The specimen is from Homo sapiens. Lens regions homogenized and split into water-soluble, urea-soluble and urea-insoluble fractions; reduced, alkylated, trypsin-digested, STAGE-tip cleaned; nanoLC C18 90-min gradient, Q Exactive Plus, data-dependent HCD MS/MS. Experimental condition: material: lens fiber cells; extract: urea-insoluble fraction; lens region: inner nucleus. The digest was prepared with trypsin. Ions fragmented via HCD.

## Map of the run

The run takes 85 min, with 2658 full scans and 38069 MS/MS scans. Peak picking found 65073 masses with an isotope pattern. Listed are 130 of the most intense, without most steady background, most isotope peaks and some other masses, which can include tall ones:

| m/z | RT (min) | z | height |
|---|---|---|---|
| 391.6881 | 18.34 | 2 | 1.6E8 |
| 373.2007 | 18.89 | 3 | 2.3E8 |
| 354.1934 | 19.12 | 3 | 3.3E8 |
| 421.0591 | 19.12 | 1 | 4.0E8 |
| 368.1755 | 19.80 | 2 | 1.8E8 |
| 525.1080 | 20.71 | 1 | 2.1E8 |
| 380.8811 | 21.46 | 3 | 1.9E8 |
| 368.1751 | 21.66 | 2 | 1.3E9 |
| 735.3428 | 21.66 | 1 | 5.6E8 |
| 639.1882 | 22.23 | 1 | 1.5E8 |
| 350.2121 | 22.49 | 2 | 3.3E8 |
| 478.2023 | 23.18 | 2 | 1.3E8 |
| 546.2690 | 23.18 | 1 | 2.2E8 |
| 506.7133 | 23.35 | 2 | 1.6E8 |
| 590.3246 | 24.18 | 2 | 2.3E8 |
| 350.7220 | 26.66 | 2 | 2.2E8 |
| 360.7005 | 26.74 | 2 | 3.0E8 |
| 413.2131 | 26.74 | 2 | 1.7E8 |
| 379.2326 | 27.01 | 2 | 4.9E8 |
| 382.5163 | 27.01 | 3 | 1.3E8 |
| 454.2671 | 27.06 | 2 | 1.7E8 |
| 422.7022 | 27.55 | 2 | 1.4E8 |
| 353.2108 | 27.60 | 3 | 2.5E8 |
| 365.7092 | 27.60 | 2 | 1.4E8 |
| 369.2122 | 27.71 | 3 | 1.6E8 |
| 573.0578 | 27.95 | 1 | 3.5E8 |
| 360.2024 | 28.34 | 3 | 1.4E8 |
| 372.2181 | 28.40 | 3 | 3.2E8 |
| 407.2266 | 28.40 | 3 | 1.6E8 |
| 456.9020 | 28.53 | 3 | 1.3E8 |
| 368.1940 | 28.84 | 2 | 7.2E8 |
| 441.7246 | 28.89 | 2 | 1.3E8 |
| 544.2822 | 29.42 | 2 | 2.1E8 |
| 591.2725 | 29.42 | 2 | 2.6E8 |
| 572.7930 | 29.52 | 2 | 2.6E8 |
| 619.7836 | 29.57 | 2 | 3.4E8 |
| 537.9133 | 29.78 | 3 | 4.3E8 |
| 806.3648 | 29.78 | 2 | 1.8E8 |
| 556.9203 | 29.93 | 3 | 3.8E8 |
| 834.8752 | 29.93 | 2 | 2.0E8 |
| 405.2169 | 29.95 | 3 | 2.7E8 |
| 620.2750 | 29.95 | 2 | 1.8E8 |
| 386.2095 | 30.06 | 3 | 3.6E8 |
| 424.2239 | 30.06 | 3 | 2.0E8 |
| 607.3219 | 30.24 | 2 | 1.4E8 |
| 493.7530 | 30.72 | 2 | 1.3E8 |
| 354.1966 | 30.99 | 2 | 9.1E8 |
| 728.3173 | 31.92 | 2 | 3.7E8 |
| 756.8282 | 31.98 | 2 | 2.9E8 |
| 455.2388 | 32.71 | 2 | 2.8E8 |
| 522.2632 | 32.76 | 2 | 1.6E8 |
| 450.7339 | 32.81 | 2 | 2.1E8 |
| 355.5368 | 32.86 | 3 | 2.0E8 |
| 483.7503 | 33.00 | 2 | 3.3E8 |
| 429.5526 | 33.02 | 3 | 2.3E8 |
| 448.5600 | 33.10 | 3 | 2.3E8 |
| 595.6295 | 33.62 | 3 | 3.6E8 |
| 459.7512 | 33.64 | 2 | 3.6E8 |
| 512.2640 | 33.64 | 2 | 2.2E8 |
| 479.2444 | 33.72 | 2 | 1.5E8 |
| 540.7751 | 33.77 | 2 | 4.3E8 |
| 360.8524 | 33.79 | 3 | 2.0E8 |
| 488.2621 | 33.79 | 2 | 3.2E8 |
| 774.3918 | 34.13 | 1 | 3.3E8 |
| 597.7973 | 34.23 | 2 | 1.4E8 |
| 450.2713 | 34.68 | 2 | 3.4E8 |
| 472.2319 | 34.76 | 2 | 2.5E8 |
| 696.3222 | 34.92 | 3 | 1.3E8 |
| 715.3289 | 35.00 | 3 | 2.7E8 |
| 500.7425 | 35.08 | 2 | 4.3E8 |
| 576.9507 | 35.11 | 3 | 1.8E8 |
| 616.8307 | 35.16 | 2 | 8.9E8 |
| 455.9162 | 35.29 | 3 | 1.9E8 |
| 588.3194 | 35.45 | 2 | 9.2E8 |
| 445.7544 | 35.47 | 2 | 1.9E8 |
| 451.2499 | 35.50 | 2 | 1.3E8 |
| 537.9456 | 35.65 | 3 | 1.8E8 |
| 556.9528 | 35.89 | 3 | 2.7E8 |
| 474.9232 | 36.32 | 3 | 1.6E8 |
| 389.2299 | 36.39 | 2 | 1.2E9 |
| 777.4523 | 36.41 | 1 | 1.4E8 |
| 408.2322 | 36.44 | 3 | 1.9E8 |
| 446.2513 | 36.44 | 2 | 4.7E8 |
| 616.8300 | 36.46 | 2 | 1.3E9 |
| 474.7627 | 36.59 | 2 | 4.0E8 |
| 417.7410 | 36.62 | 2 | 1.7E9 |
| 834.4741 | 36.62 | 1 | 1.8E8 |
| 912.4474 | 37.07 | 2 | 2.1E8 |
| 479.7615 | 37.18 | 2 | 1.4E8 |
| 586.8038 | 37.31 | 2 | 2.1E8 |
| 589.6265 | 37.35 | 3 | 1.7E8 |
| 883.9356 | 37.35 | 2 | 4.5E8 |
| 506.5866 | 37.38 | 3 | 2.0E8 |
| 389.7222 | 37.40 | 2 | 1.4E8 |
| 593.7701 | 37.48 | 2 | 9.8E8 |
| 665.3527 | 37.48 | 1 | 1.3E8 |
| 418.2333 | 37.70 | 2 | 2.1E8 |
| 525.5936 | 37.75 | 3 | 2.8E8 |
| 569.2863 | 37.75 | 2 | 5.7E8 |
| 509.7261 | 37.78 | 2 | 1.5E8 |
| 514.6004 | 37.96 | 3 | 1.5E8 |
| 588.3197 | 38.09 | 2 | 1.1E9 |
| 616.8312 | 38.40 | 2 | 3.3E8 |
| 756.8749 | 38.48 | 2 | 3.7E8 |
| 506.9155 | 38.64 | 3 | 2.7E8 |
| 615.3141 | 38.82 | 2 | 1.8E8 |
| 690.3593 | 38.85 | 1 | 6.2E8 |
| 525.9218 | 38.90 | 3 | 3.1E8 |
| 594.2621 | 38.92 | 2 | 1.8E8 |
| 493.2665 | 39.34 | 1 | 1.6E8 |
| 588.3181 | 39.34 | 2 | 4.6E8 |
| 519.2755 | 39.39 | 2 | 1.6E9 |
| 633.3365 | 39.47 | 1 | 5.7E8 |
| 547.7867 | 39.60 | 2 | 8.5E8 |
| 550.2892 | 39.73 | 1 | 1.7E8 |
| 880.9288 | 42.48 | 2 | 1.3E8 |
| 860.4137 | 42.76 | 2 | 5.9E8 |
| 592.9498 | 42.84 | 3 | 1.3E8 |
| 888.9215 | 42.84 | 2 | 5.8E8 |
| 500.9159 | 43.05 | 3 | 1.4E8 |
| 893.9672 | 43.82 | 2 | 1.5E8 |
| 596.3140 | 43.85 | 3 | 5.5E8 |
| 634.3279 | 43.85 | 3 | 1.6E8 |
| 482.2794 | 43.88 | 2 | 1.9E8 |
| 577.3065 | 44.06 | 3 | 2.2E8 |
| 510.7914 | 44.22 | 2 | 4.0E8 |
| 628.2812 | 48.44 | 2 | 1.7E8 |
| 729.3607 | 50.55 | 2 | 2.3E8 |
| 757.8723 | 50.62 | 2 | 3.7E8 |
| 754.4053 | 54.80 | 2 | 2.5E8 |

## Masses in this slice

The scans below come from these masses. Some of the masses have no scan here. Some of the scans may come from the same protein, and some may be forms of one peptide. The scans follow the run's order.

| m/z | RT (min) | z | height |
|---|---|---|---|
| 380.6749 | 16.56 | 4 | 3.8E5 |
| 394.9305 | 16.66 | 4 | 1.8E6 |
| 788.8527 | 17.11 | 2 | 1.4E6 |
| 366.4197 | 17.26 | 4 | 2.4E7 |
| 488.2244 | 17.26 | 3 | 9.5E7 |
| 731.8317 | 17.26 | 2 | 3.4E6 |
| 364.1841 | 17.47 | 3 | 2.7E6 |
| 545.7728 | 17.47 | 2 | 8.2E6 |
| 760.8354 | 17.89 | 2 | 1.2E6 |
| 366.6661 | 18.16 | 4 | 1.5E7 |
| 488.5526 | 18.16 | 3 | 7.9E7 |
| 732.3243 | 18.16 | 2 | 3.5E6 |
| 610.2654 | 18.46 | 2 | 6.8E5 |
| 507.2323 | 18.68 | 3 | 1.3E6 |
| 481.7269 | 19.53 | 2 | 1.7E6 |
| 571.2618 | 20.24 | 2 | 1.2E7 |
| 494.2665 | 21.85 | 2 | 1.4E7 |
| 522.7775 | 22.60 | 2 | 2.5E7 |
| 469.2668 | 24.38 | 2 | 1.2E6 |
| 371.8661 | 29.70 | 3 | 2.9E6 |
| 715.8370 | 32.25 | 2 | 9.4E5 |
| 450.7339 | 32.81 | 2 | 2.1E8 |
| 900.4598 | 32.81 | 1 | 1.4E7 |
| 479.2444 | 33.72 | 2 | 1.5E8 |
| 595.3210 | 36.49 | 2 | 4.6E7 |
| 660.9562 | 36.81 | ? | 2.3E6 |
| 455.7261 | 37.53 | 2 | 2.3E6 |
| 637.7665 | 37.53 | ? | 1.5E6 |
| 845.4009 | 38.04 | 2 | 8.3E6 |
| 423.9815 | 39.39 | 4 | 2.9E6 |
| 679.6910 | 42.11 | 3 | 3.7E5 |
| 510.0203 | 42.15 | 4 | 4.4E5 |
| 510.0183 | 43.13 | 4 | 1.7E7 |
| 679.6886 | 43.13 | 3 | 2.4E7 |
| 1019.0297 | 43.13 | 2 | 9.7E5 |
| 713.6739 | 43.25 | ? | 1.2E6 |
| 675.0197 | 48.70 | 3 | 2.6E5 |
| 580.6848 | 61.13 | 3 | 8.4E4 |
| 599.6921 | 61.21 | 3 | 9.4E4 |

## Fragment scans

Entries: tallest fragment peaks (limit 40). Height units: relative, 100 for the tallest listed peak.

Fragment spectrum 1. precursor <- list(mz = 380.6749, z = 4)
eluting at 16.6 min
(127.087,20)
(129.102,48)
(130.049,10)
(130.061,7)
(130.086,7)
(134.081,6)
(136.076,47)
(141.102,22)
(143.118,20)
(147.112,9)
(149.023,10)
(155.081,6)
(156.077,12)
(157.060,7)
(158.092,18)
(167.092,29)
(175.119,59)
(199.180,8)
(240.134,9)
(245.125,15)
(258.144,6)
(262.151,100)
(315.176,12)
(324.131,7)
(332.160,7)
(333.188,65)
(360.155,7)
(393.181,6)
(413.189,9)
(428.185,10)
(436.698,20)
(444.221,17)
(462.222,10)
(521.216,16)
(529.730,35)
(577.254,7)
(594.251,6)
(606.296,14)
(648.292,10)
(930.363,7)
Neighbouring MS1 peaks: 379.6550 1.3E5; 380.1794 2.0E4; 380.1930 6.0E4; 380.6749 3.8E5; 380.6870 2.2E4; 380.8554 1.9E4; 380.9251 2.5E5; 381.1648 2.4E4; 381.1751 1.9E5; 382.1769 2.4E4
Best candidate: KEQYE(cam)HADEASR
Estimated probability: 40%
Competing matches: KEQYEH(cam)ADEASR - 25%
Protein: Filensin (BFSP1, Q12934), if the peptide is right
Labelled peaks for the first candidate: immonium Y (136.076), y1-NH3 (158.092), y1 (175.119), b2-H2O (240.134), y2-NH3 (245.125), b2 (258.144), y2 (262.151), y3-H2O (315.176), internal E(cam)H (324.131), y3 (333.188), y7^2 (393.181), b6-NH3^2 (428.185), b6^2 (436.698), y4-H2O (444.221), b8-NH3^2 (521.216), b8^2 (529.730), y5 (577.254), b9^2 (594.251), y6 (648.292)

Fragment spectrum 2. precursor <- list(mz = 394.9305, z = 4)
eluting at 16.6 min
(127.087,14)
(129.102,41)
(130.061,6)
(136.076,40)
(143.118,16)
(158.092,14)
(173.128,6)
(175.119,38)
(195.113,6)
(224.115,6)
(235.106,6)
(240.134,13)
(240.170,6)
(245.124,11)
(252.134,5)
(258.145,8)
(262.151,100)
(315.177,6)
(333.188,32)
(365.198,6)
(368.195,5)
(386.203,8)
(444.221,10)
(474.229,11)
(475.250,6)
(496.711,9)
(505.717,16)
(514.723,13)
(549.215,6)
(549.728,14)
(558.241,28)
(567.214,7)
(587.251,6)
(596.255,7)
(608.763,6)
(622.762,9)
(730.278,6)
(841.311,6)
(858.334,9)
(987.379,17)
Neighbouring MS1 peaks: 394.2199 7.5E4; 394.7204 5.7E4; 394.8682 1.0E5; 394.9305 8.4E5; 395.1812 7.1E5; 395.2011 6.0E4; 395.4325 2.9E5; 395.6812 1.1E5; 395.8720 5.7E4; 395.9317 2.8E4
Best candidate: not identified

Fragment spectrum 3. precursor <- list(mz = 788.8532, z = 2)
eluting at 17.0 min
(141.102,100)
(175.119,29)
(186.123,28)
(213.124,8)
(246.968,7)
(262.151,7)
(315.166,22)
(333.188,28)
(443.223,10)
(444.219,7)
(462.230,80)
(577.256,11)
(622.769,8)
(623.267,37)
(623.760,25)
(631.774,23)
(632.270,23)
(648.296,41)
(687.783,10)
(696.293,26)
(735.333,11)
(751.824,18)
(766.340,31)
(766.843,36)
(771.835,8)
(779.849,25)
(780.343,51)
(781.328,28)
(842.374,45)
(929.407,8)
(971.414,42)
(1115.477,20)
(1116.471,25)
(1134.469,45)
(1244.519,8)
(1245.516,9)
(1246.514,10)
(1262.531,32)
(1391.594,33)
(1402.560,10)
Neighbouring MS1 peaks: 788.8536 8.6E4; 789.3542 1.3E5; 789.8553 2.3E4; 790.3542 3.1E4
Best candidate: K(glut)EQYEHADEASR
Estimated probability: 80%
Protein: Filensin (BFSP1, Q12934), if the peptide is right
Labelled peaks: y1 (175.119), y2 (262.151), y3 (333.188), y4-H2O (444.219), y4 (462.230), y5 (577.256), b9^2 (622.769), y6 (648.296), prec-H2O^2 (779.849), prec-NH3^2 (780.343), b6 (929.407), b8 (1115.477), b9 (1244.519), b9+i (1245.516), b9+2i (1246.514), b11 (1402.560)

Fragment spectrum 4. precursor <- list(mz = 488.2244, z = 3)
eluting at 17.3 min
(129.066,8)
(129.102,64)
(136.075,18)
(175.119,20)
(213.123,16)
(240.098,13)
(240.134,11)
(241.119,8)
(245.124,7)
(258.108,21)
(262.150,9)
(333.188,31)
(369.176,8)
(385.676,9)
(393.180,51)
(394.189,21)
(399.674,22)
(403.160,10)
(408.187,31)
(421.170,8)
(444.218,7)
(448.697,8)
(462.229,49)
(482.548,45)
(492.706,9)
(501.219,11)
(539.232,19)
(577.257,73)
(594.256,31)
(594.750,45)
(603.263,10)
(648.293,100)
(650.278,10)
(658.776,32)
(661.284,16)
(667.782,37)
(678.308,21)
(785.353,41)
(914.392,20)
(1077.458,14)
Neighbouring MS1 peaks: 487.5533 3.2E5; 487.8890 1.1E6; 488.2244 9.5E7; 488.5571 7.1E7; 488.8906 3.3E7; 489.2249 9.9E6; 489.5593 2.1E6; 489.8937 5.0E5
Best candidate: KEQYEHADEASR
Estimated probability: 99%
Protein: Filensin (BFSP1, Q12934)
Labelled peaks: immonium Y (136.075), y1 (175.119), internal EQ-H2O (240.098), b2-H2O (240.134), b2-NH3 (241.119), y2-NH3 (245.124), internal EQ (258.108), y2 (262.150), y3 (333.188), b3-NH3 (369.176), y7^2 (393.180), b6-NH3^2 (399.674), internal EQY-H2O (403.160), b6^2 (408.187), internal EQY (421.170), y4-H2O (444.218), y8-H2O^2 (448.697), y4 (462.229), prec-NH3^3 (482.548), b8-NH3^2 (492.706), b8^2 (501.219), y9^2 (539.232), y5 (577.257), y10-H2O^2 (594.256), y10-NH3^2 (594.750), y10^2 (603.263), y6 (648.293), y11-H2O^2 (658.776), b5-NH3 (661.284), y11^2 (667.782), b5 (678.308), y7 (785.353), y8 (914.392), y9 (1077.458)

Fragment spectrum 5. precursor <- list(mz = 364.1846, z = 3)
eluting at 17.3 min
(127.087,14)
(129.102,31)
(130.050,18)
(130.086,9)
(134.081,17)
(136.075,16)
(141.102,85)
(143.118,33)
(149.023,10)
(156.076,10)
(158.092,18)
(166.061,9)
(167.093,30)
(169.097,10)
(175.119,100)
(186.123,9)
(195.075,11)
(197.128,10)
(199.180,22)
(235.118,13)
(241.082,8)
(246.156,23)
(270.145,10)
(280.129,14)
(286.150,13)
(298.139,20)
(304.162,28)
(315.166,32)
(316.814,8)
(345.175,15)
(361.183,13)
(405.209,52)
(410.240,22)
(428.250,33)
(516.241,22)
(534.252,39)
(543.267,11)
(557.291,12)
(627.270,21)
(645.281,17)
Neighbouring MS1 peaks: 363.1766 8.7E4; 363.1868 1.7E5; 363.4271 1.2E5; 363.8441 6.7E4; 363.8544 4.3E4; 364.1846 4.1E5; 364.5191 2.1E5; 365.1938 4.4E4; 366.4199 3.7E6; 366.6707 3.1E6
Best candidate: (cam)-KEIEETER
Estimated probability: 85%
Protein: Filensin (BFSP1, Q12934)
Labelled peaks: y1-NH3 (158.092), y1 (175.119), b1 (186.123), b4-H2O^2 (270.145), y2-H2O (286.150), b2-NH3 (298.139), y2 (304.162), b2 (315.166), y3 (405.209), b3-H2O (410.240), b3 (428.250), y4-H2O (516.241), y4 (534.252), b4 (557.291), y5-H2O (645.281)

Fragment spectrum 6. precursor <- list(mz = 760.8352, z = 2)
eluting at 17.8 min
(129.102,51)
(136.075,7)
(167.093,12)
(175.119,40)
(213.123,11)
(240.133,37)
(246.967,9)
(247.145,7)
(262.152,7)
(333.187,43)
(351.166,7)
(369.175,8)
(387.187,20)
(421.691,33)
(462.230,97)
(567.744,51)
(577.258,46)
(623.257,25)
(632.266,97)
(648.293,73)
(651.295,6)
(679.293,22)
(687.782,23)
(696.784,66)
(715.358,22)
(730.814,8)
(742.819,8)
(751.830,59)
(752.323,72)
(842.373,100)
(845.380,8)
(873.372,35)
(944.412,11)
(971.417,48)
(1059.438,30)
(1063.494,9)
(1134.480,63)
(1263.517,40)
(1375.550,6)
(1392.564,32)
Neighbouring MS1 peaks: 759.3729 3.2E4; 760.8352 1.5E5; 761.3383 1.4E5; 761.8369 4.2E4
Best candidate: unidentified

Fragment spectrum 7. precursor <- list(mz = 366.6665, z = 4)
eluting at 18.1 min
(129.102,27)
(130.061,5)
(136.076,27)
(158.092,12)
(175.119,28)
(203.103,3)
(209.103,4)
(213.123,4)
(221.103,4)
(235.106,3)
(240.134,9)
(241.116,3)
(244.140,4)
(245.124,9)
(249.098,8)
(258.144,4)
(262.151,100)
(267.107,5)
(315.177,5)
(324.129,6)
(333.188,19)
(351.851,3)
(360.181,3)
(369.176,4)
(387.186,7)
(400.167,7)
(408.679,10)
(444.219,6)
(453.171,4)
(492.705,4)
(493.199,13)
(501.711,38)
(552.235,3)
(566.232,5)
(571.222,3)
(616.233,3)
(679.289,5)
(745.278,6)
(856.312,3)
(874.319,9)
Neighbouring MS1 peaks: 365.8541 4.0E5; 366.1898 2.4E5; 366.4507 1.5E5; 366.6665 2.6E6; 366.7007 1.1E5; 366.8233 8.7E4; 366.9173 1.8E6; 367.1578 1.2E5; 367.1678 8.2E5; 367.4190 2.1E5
Compared with scan 4, this peptide measures about 0.99 Da heavier. The peaks in common include that scan's y1, y2 and y3. Shifted by that mass, divided by the ion's charge: scan 4's b5 to 679.289, b6^2 to 408.679, b8^2 to 501.711.
Best candidate: KEQ(deam)YEHADEASR
Estimated probability: 99%
Protein: Filensin (BFSP1, Q12934)
Labelled peaks: immonium Y (136.076), y1-NH3 (158.092), y1 (175.119), internal HA (209.103), b2-H2O (240.134), b2-NH3 (241.116), y2-H2O (244.140), y2-NH3 (245.124), internal EH-H2O (249.098), b2 (258.144), y2 (262.151), internal EH (267.107), y3-H2O (315.177), internal HAD (324.129), y3 (333.188), b3-H2O (369.176), b3 (387.186), b6-NH3^2 (400.167), b6^2 (408.679), y4-H2O (444.219), internal EHAD (453.171), b8-H2O^2 (492.705), b8-NH3^2 (493.199), b8^2 (501.711), b9^2 (566.232), b5 (679.289)

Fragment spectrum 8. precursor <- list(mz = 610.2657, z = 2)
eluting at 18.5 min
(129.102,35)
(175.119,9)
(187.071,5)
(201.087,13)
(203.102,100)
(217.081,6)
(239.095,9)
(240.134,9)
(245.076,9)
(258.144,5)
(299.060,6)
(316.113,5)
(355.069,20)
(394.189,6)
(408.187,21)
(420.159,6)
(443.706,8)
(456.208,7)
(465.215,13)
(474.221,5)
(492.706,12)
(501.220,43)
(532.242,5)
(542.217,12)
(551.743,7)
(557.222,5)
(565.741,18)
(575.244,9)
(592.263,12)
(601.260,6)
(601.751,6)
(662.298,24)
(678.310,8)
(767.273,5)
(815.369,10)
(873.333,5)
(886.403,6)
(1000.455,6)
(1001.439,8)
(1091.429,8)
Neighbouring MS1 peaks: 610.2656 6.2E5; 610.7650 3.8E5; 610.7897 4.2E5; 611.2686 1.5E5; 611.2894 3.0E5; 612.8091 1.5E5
Compared with scan 4, the neutral mass is about 243.13 Da lighter. Shared peaks include scan 4's b5, b6^2 and b8^2. Shifted by that mass: that scan's y7 to 542.217 (y5 here).
Best candidate: KEQYEHADEA
Estimated probability: 99%
Protein: Filensin (BFSP1, Q12934)
Labelled peaks: internal AD (187.071), y2-H2O (201.087), internal DE-CO (217.081), b2-H2O (240.134), internal DE (245.076), b2 (258.144), y3-H2O (316.113), b6^2 (408.187), b7^2 (443.706), b8-NH3^2 (492.706), b8^2 (501.220), b4-NH3 (532.242), y5 (542.217), b9-NH3^2 (557.222), b9^2 (565.741), prec-H2O^2 (601.260), prec-NH3^2 (601.751), b5 (678.310), b6 (815.369), b7 (886.403), b8 (1001.439), y9 (1091.429)

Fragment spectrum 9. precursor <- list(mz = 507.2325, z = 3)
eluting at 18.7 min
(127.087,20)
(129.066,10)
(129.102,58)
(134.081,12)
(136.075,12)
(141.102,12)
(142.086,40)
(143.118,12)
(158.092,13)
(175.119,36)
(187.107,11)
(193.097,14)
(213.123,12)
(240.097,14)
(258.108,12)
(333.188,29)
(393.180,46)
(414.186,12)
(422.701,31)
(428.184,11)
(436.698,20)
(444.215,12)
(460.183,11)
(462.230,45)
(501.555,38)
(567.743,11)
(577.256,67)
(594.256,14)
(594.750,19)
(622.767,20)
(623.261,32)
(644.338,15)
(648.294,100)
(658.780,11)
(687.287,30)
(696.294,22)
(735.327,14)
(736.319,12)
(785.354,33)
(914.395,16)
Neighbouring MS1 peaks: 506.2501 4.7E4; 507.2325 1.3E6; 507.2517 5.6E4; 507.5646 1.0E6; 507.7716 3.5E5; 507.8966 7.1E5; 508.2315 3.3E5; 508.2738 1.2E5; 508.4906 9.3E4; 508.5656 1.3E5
Best candidate: KEQYE(cam)HADEASR
Estimated probability: 35%
Competing matches: KE(cam)QYEHADEASR - 30%
Protein: Filensin (BFSP1, Q12934), if the peptide is right
Labelled peaks for the first candidate: immonium Y (136.075), y1-NH3 (158.092), y1 (175.119), internal EQ-H2O (240.097), internal EQ (258.108), y3 (333.188), y7^2 (393.180), b6-NH3^2 (428.184), b6^2 (436.698), y4-H2O (444.215), y4 (462.230), prec-NH3^3 (501.555), y9^2 (567.743), y5 (577.256), b9^2 (594.256), y10-H2O^2 (622.767), y10-NH3^2 (623.261), y6 (648.294), y11-H2O^2 (687.287), y11^2 (696.294), b5 (735.327), y7 (785.354)

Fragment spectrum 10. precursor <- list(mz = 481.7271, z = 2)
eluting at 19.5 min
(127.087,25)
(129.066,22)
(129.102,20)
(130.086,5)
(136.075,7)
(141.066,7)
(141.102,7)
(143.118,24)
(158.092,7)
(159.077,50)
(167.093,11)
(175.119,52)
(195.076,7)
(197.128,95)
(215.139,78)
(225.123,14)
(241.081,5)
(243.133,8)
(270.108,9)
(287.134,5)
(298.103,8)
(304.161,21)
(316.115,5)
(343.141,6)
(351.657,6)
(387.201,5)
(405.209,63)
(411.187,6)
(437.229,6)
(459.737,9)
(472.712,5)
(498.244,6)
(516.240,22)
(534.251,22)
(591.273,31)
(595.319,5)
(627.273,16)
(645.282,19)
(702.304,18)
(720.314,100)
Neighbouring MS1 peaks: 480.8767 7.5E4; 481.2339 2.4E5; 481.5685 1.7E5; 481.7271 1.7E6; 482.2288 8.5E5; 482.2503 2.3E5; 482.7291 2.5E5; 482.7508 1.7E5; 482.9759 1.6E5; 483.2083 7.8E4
Relative to scan 5, the neutral mass is about 128.09 Da lighter. Recurring here: that scan's y1, y2, y3 and y4.
Best candidate: EIE(cam)ETER
Estimated probability: 75%
Protein: Filensin (BFSP1, Q12934), if the peptide is right
Labelled peaks: y1-NH3 (158.092), y1 (175.119), a2 (215.139), b2-H2O (225.123), b2 (243.133), y2-NH3 (287.134), internal E(cam)E-H2O (298.103), y2 (304.161), internal E(cam)E (316.115), y5-H2O^2 (351.657), y3-H2O (387.201), y3 (405.209), b3-H2O (411.187), y4-H2O (516.240), y4 (534.251), y5-H2O (702.304), y5 (720.314)

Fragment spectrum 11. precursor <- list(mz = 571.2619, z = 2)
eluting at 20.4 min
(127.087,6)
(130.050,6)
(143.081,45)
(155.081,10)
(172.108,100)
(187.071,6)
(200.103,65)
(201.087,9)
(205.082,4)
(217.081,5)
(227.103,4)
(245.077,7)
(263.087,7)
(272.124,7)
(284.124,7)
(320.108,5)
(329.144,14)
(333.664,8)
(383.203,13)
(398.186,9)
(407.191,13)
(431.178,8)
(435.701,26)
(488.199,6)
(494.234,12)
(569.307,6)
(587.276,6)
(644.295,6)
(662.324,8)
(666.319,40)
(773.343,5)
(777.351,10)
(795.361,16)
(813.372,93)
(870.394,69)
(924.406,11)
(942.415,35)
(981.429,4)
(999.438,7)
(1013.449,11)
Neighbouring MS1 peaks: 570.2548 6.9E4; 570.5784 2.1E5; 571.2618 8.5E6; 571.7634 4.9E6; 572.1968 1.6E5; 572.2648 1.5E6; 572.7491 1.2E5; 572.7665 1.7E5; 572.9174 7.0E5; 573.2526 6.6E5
Best candidate: AAEPERPADEG
Estimated probability: 99%
Protein: Filensin (BFSP1, Q12934)
Labelled peaks: b2 (143.081), y2-H2O (187.071), y2 (205.082), b3 (272.124), internal PAD (284.124), y3 (320.108), internal PER (383.203), y8^2 (435.701), y5 (488.199), y6 (644.295), internal PERPAD (666.319), y7 (773.343), y8 (870.394), y9-H2O (981.429), y9 (999.438)

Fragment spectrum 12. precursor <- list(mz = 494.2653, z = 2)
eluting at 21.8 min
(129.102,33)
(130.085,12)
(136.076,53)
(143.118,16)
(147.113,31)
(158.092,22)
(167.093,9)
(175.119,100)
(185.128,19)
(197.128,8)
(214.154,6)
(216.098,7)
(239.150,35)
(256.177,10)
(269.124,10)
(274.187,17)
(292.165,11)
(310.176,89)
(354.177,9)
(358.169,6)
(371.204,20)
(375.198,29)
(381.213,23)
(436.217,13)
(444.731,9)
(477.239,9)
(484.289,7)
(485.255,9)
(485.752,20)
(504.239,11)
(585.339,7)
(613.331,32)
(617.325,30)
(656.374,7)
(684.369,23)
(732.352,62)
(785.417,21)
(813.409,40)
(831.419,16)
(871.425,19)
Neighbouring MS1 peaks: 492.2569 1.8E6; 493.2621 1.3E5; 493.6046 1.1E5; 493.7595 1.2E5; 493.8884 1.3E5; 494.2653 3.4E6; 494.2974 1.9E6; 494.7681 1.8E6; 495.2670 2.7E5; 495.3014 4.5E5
Best candidate: VRDLEAER
Estimated probability: 99%
Protein: Filensin (BFSP1, Q12934)
Labelled peaks: y1-NH3 (158.092), y1 (175.119), b2-NH3 (239.150), b2 (256.177), b3-NH3 (354.177), y3-NH3 (358.169), b3 (371.204), y3 (375.198), y7-NH3^2 (436.217), y7^2 (444.731), b4 (484.289), prec-H2O^2 (485.255), prec-NH3^2 (485.752), y4 (504.239), a5 (585.339), b5 (613.331), y5 (617.325), a6 (656.374), b6 (684.369), y6 (732.352), a7 (785.417), b7 (813.409), y7-NH3 (871.425)

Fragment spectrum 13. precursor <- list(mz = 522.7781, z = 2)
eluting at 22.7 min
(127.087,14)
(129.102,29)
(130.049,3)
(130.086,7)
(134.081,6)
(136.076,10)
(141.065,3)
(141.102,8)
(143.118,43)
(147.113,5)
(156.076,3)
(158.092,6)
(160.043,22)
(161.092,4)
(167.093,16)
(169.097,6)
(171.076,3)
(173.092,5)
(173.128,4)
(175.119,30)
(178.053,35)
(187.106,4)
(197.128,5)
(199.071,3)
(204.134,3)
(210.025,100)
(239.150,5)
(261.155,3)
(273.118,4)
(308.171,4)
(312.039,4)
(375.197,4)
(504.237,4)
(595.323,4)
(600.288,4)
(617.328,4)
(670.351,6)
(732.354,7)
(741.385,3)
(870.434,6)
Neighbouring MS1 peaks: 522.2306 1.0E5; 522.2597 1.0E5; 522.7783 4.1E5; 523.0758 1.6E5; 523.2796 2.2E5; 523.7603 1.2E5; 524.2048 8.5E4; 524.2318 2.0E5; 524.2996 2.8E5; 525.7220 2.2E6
Relative to scan 12, this peptide measures about 57.03 Da heavier. The peaks in common include that scan's y1, y3, y4, y5 and y6. Shifted by that mass: scan 12's b5 to 670.351, b6 to 741.385, b7 to 870.434.
Best candidate: (cam)-VRDLEAER
Estimated probability: 60%
Protein: Filensin (BFSP1, Q12934), if the peptide is right
Labelled peaks: a1 (129.102), y1-NH3 (158.092), y1 (175.119), y3 (375.197), y4 (504.237), y5-NH3 (600.288), y5 (617.328), b5 (670.351), y6 (732.354), b6 (741.385), b7 (870.434)

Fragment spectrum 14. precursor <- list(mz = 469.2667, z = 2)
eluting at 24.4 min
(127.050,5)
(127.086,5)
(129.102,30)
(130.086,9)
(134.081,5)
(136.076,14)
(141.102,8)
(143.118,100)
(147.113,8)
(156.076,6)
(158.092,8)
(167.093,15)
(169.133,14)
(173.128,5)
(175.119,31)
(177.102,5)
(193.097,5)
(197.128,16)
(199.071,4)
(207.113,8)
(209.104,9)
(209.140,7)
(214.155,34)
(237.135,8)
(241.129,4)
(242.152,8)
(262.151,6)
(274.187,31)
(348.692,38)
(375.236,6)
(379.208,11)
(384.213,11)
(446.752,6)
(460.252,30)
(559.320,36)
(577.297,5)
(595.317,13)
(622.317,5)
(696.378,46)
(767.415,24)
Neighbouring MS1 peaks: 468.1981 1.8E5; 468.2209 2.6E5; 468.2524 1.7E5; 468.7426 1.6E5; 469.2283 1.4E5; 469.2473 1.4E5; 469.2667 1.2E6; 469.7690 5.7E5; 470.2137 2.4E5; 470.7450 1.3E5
Best candidate: QLHVE(cam)VR
Estimated probability: 35%
Labelled peaks: y1-NH3 (158.092), y1 (175.119), internal HV-CO (209.140), a2 (214.155), internal HV (237.135), b2 (242.152), y2 (274.187), y5^2 (348.692), b3 (379.208), y3 (460.252), y4 (559.320), y5 (696.378)

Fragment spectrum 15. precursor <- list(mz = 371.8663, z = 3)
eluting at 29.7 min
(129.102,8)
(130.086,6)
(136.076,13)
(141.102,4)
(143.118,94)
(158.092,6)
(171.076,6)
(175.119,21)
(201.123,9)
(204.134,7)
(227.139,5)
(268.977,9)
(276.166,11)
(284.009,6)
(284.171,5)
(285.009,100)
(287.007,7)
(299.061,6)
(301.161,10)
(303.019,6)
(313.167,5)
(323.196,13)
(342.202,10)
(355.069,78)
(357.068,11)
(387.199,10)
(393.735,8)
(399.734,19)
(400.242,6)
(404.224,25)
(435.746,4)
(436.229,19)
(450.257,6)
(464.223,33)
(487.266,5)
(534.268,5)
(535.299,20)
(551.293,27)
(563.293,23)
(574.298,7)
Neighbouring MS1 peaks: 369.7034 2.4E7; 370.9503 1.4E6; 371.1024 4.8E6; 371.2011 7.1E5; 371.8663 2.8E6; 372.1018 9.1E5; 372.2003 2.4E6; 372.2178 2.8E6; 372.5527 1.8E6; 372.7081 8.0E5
Best candidate: (cam)-RSYVFQTR
Estimated probability: 65%
Protein: Filensin (BFSP1, Q12934), if the peptide is right
Labelled peaks: immonium Y (136.076), y1-NH3 (158.092), y1 (175.119), y2 (276.166), b2 (301.161), y3-NH3 (387.199), y3 (404.224), a3 (436.229), b3 (464.223), y4-NH3 (534.268), a4 (535.299), y4 (551.293), b4 (563.293)

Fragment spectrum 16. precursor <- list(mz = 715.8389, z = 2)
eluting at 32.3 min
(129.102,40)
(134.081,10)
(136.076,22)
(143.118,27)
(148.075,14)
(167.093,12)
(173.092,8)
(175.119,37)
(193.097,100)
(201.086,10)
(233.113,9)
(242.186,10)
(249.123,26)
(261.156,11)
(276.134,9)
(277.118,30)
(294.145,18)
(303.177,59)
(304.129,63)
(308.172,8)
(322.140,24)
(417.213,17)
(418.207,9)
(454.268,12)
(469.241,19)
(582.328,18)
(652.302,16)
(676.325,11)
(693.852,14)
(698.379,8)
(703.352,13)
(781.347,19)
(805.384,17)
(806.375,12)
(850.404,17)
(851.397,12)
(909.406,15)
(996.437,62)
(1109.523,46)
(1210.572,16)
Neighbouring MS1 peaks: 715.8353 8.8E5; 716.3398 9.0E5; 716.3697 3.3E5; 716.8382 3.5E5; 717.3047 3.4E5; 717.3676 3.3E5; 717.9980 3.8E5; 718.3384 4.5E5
Best candidate: (cam)-YTISQEAYDQR
Estimated probability: 80%
Protein: Tubulin-folding cofactor B (TBCB, Q99426), if the peptide is right
Labelled peaks: immonium Y (136.076), internal EA-CO (173.092), y1 (175.119), a1 (193.097), internal EA (201.086), a2 (294.145), y2 (303.177), b2-H2O (304.129), b2 (322.140), b3-H2O (417.213), y3 (418.207), y5 (652.302), y6 (781.347), y7 (909.406), y8 (996.437), y9 (1109.523), y10 (1210.572)

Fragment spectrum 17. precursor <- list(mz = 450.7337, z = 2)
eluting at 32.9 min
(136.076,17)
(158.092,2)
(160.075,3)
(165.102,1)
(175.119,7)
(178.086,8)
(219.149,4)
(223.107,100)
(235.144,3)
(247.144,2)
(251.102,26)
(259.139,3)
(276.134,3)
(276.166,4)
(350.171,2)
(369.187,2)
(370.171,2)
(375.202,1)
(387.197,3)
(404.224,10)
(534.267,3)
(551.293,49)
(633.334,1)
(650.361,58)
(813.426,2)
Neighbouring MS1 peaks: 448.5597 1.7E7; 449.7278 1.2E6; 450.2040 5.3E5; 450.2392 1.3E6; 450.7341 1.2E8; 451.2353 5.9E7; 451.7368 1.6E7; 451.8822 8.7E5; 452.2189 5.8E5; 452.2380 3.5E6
Best candidate: SYVFQTR
Estimated probability: 99%
Protein: Filensin (BFSP1, Q12934)
Labelled peaks: immonium Y (136.076), y1-NH3 (158.092), y1 (175.119), internal VF-CO (219.149), a2 (223.107), internal VF (247.144), b2 (251.102), y2-NH3 (259.139), internal FQ (276.134), y2 (276.166), b3 (350.171), internal VFQ (375.202), y3-NH3 (387.197), y3 (404.224), y4-NH3 (534.267), y4 (551.293), y5-NH3 (633.334), y5 (650.361), y6 (813.426)

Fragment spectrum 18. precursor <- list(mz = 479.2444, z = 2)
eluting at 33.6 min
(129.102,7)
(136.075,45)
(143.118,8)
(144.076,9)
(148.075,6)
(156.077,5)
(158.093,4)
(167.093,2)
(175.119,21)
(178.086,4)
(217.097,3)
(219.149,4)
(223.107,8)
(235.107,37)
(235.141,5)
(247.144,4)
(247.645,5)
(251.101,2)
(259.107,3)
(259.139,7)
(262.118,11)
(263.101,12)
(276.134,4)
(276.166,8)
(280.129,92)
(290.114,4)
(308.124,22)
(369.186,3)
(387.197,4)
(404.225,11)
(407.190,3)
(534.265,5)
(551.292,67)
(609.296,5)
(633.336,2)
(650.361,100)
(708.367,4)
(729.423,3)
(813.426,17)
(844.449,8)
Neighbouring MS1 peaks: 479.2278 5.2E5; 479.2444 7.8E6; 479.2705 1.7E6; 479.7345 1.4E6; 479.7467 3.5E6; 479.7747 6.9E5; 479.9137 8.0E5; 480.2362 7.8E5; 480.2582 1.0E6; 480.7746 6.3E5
Relative to scan 17, the neutral mass is about 57.02 Da heavier. Recurring here: that scan's y1, y2, y3, y4, y5 and y6. Shifted by that mass: that scan's b2 to 308.124, b3 to 407.190.
Best candidate: (cam)-SYVFQTR
Estimated probability: 80%
Protein: Filensin (BFSP1, Q12934), if the peptide is right
Labelled peaks: immonium Y (136.075), y1-NH3 (158.093), y1 (175.119), internal VF-CO (219.149), internal VF (247.144), y2-NH3 (259.139), internal FQ (276.134), y2 (276.166), a2 (280.129), b2-H2O (290.114), b2 (308.124), y3-NH3 (387.197), y3 (404.225), b3 (407.190), y4-NH3 (534.265), y4 (551.292), y5-NH3 (633.336), y5 (650.361), y6 (813.426)

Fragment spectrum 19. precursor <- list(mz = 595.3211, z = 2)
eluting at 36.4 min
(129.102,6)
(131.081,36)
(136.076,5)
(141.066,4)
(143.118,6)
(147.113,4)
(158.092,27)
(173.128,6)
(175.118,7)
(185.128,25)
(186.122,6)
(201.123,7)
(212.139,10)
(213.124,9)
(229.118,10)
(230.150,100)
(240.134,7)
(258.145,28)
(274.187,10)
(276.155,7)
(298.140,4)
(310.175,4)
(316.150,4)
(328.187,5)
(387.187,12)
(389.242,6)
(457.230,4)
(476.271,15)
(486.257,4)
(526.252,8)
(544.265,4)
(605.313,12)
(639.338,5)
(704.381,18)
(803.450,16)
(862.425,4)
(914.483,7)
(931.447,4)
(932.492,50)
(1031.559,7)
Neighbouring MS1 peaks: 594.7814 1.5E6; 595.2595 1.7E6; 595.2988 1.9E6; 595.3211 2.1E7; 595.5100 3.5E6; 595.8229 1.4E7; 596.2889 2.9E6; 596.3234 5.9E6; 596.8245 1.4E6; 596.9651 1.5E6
Best candidate: (cam)-TVEVVESIEK
Estimated probability: 80%
Protein: Filensin (BFSP1, Q12934), if the peptide is right
Labelled peaks: y1-H2O (129.102), a1 (131.081), y1 (147.113), internal SI-CO (173.128), internal SI (201.123), internal VE (229.118), a2 (230.150), b2-H2O (240.134), b2 (258.145), y2 (276.155), internal VES-H2O (298.140), internal VEV-H2O (310.175), internal VES (316.150), internal VEV (328.187), b3 (387.187), y3 (389.242), internal EVVE (457.230), y4 (476.271), b4 (486.257), y5 (605.313), y6 (704.381), y7 (803.450), b8 (914.483), y8 (932.492), y9 (1031.559)

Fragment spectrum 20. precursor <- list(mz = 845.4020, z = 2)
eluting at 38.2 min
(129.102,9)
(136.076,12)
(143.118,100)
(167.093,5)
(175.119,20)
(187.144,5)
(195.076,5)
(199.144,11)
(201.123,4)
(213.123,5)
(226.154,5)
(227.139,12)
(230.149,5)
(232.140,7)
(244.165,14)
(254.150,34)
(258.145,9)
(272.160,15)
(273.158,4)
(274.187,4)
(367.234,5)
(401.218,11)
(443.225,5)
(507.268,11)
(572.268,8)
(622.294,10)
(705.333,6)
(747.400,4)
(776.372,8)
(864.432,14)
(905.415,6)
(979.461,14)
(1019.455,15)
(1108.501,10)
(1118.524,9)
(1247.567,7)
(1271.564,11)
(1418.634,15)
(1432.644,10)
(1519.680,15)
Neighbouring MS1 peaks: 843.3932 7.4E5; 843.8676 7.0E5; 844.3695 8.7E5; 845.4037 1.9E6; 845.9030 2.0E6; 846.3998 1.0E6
Best candidate: (cam)-ISGQEVNEAAC(cam)DIAR
Estimated probability: 70%
Protein: Betaine--homocysteine S-methyltransferase 1 (BHMT, Q93088), if the peptide is right
Labelled peaks: a1 (143.118), y1 (175.119), a2 (230.149), b2 (258.145), b4 (443.225), b5 (572.268), y6 (705.333), y7 (776.372), y8 (905.415), y9 (1019.455), y10 (1118.524), y11 (1247.567), y13 (1432.644), y14 (1519.680)

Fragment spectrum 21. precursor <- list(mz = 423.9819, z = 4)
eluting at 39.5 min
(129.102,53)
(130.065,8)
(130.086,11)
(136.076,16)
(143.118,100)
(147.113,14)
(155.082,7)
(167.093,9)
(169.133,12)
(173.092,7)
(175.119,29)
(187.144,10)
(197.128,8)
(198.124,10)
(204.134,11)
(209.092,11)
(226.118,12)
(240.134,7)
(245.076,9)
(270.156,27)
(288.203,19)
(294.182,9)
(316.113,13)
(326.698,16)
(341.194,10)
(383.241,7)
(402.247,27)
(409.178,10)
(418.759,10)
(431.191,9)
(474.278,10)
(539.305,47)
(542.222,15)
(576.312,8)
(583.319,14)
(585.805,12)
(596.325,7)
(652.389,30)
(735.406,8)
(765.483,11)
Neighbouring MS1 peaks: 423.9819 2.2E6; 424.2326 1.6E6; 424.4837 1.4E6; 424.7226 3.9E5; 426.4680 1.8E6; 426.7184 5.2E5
Best candidate: (cam)-LNKEADEALLHNLR
Estimated probability: 65%
Protein: Filensin (BFSP1, Q12934), if the peptide is right
Labelled peaks: a1 (143.118), y1 (175.119), b3-H2O^2 (198.124), internal DE (245.076), y4^2 (270.156), y2 (288.203), internal EAD (316.113), y5^2 (326.698), y6^2 (383.241), y3 (402.247), y7^2 (418.759), y8-H2O^2 (474.278), y4 (539.305), y10^2 (576.312), y5 (652.389)

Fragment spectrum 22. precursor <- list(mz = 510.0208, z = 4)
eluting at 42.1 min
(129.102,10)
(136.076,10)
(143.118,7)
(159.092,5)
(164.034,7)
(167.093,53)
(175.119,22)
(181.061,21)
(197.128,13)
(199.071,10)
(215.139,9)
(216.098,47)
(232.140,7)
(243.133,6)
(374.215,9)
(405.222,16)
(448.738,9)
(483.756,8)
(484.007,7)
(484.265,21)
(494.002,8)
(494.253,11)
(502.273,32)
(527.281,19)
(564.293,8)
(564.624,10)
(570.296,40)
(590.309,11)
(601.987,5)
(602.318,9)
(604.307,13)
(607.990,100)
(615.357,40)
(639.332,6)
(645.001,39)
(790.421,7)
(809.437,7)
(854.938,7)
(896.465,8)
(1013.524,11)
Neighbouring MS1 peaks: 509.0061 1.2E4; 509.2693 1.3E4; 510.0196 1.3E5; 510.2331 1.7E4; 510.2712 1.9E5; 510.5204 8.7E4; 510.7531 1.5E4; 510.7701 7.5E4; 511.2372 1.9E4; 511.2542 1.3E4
Best candidate: SQLEEGREVLSH(cam)LQAQR
Estimated probability: 90%
Protein: Filensin (BFSP1, Q12934)
Labelled peaks: y1 (175.119), b2-NH3 (199.071), internal LE-CO (215.139), b2 (216.098), internal LE (243.133), y3 (374.215), y6^2 (405.222), y7^2 (448.738), y12^3 (484.265), y4 (502.273), y13^3 (527.281), y14^3 (570.296), y15^3 (607.990), y5 (615.357), y13^2 (790.421), y6 (809.437), y14^2 (854.938), y7 (896.465)

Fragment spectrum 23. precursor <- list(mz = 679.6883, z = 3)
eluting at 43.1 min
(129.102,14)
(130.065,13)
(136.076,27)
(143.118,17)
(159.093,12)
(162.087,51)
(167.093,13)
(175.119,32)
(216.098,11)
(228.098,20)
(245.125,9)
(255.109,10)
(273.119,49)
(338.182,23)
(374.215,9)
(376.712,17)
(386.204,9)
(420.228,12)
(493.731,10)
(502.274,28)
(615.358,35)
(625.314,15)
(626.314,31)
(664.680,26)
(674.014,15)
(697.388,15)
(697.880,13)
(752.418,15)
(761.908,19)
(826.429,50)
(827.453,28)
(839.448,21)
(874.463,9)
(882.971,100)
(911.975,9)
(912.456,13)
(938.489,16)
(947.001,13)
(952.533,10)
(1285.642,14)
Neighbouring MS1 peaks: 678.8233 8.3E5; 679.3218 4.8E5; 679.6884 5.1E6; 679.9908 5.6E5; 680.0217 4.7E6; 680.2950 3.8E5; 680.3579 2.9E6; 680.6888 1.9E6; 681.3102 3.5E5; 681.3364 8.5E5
The same neutral mass as scan 22, in a different charge state. A modification may sit on another residue here, which would move the fragments between the two sites. Recurring here: that scan's y1, y3, y4 and y5.
Best candidate: (cam)-SQLEEGREVLSHLQAQR
Estimated probability: 85%
Protein: Filensin (BFSP1, Q12934)
Labelled peaks: y1 (175.119), a2 (245.125), b2-H2O (255.109), b2 (273.119), internal LSH (338.182), y3 (374.215), y6^2 (376.712), b3 (386.204), y7^2 (420.228), b8^2 (493.731), y4 (502.274), y5 (615.358), prec-NH3^3 (674.014), y12^2 (697.388), y6 (752.418), y13^2 (761.908), y14^2 (826.429), y7 (839.448), y15-NH3^2 (874.463), y15^2 (882.971), y16-NH3^2 (938.489), y16^2 (947.001), y8 (952.533), b11 (1285.642)

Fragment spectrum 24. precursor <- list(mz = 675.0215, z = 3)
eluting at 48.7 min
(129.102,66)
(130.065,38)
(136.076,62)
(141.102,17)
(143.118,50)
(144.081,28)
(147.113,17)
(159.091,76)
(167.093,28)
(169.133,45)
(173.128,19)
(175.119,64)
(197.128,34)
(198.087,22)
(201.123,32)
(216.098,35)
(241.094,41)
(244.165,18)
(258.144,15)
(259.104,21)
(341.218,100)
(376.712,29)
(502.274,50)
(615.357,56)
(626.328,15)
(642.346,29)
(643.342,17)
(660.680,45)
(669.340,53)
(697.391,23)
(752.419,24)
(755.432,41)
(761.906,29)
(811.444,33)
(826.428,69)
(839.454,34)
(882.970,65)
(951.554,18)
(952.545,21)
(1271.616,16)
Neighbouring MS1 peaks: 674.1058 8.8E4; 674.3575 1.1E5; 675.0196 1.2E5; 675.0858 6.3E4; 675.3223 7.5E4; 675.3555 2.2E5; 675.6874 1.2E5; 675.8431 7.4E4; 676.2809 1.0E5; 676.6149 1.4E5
Relative to scan 23, this peptide measures about 14.00 Da lighter. Recurring here: that scan's y6, y6^2, y7, y8, y12^2, y13^2, y14^2 and y15^2. Shifted by that mass: scan 23's b11 to 1271.616.
Best candidate: (carb)-SQLEEGREVLSHLQAQR
Estimated probability: 90%
Protein: Filensin (BFSP1, Q12934)
Labelled peaks: y1 (175.119), b2-H2O (241.094), b2 (259.104), y6^2 (376.712), y4 (502.274), y5 (615.357), prec-NH3^3 (669.340), y12^2 (697.391), y6 (752.419), y13^2 (761.906), y14^2 (826.428), y7 (839.454), y15^2 (882.970), y8 (952.545), b11 (1271.616)

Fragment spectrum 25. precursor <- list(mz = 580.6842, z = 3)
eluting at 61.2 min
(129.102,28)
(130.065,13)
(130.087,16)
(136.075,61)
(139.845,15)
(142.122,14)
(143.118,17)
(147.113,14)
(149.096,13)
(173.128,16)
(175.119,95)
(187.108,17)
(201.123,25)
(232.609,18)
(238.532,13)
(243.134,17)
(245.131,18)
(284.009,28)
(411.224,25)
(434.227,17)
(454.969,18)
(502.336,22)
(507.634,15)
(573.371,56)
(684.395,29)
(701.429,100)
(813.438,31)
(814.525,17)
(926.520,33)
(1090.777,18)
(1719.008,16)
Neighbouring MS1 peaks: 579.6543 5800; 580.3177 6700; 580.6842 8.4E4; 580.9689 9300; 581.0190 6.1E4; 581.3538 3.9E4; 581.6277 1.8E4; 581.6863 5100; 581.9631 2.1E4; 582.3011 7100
Best candidate: KEVEVVEIIQATIIR
Estimated probability: 99%
Protein: Major vault protein (MVP, Q14764)
Labelled peaks: y1 (175.119), internal EI (243.134), y4 (502.336), y5 (573.371), b6 (684.395), y6 (701.429), b7 (813.438), y7 (814.525), b8 (926.520)

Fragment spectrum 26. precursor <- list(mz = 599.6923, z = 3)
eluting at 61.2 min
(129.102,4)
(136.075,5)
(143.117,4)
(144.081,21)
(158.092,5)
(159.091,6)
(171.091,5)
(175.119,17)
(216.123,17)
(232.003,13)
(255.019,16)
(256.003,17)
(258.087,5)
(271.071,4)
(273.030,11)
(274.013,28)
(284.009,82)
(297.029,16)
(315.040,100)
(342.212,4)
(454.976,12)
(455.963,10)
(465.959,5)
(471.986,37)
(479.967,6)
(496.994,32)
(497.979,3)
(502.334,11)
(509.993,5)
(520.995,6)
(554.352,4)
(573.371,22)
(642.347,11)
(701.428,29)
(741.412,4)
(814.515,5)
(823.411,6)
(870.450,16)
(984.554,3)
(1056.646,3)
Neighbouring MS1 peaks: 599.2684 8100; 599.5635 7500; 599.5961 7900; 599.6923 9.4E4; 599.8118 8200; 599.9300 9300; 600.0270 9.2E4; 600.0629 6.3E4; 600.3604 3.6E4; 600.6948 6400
Best candidate: KE(cam)VEVVEIIQATIIR
Estimated probability: 30%
Competing matches: KEVE(cam)VVEIIQATIIR - 25%; (cam)-KEVEVVEIIQATIIR - 15%
Protein: Major vault protein (MVP, Q14764), if the peptide is right
Labelled peaks for the first candidate: y1-NH3 (158.092), y1 (175.119), y6-H2O^2 (342.212), y4 (502.334), y5 (573.371), b5 (642.347), y6 (701.428), b6 (741.412), y7 (814.515), b7 (870.450), y9 (1056.646)

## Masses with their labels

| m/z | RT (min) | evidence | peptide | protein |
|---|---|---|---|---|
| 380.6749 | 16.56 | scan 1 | KEQYE(cam)HADEASR (only a guess) | BFSP1, if the peptide is right |
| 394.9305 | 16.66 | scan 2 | unknown | - |
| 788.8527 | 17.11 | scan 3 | K(glut)EQYEHADEASR (uncertain) | BFSP1, if the peptide is right |
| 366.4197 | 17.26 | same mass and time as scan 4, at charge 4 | KEQYEHADEASR | BFSP1 |
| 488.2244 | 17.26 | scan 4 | KEQYEHADEASR | BFSP1 |
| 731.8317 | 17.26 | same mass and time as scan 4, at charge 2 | KEQYEHADEASR | BFSP1 |
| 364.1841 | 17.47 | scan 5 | (cam)-KEIEETER | BFSP1 |
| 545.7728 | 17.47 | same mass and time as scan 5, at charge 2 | (cam)-KEIEETER | BFSP1 |
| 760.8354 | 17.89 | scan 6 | unknown | - |
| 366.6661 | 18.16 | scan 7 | KEQ(deam)YEHADEASR | BFSP1 |
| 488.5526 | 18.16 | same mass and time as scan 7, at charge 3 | KEQ(deam)YEHADEASR | BFSP1 |
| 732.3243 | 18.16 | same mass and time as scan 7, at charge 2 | KEQ(deam)YEHADEASR | BFSP1 |
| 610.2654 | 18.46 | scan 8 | KEQYEHADEA | BFSP1 |
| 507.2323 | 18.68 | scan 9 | KEQYE(cam)HADEASR (only a guess) | BFSP1, if the peptide is right |
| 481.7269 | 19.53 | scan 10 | EIE(cam)ETER (uncertain) | BFSP1, if the peptide is right |
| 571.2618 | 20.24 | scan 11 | AAEPERPADEG | BFSP1 |
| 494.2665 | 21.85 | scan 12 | VRDLEAER | BFSP1 |
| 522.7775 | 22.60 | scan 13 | (cam)-VRDLEAER (uncertain) | BFSP1, if the peptide is right |
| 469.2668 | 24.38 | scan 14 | QLHVE(cam)VR (only a guess) | - |
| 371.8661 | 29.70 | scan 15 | (cam)-RSYVFQTR (uncertain) | BFSP1, if the peptide is right |
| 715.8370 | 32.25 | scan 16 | (cam)-YTISQEAYDQR (uncertain) | TBCB, if the peptide is right |
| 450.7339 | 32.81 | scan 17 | SYVFQTR | BFSP1 |
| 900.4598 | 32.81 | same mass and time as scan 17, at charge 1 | SYVFQTR | BFSP1 |
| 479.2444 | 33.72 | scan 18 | (cam)-SYVFQTR (uncertain) | BFSP1, if the peptide is right |
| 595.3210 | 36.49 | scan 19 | (cam)-TVEVVESIEK (uncertain) | BFSP1, if the peptide is right |
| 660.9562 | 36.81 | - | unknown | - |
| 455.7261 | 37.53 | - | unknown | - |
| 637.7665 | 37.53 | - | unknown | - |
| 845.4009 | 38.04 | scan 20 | (cam)-ISGQEVNEAAC(cam)DIAR (uncertain) | BHMT, if the peptide is right |
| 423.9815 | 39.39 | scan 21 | (cam)-LNKEADEALLHNLR (uncertain) | BFSP1, if the peptide is right |
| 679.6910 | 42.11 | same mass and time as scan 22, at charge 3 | SQLEEGREVLSH(cam)LQAQR | BFSP1 |
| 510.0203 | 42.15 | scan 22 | SQLEEGREVLSH(cam)LQAQR | BFSP1 |
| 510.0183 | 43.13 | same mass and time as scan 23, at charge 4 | (cam)-SQLEEGREVLSHLQAQR | BFSP1 |
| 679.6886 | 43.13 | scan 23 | (cam)-SQLEEGREVLSHLQAQR | BFSP1 |
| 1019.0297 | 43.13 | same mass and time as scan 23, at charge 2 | (cam)-SQLEEGREVLSHLQAQR | BFSP1 |
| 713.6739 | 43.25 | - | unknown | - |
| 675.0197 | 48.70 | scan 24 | (carb)-SQLEEGREVLSHLQAQR | BFSP1 |
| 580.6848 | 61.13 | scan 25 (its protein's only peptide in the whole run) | KEVEVVEIIQATIIR | MVP (rests on one peptide) |
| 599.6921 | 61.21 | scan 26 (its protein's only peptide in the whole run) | KE(cam)VEVVEIIQATIIR (only a guess) | MVP, if the peptide is right (rests on one peptide) |

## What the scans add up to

- Scans 4, 5, 7, 8, 11, 12, 17, 22, 23 and 24: 7 peptides of Filensin (BFSP1, Q12934). These scans cover residues 5-34, 99-106, 223-239 and 276-283 of its 665 residues. Scans 1, 3, 9, 10, 13, 15, 18, 19 and 21 may belong here too.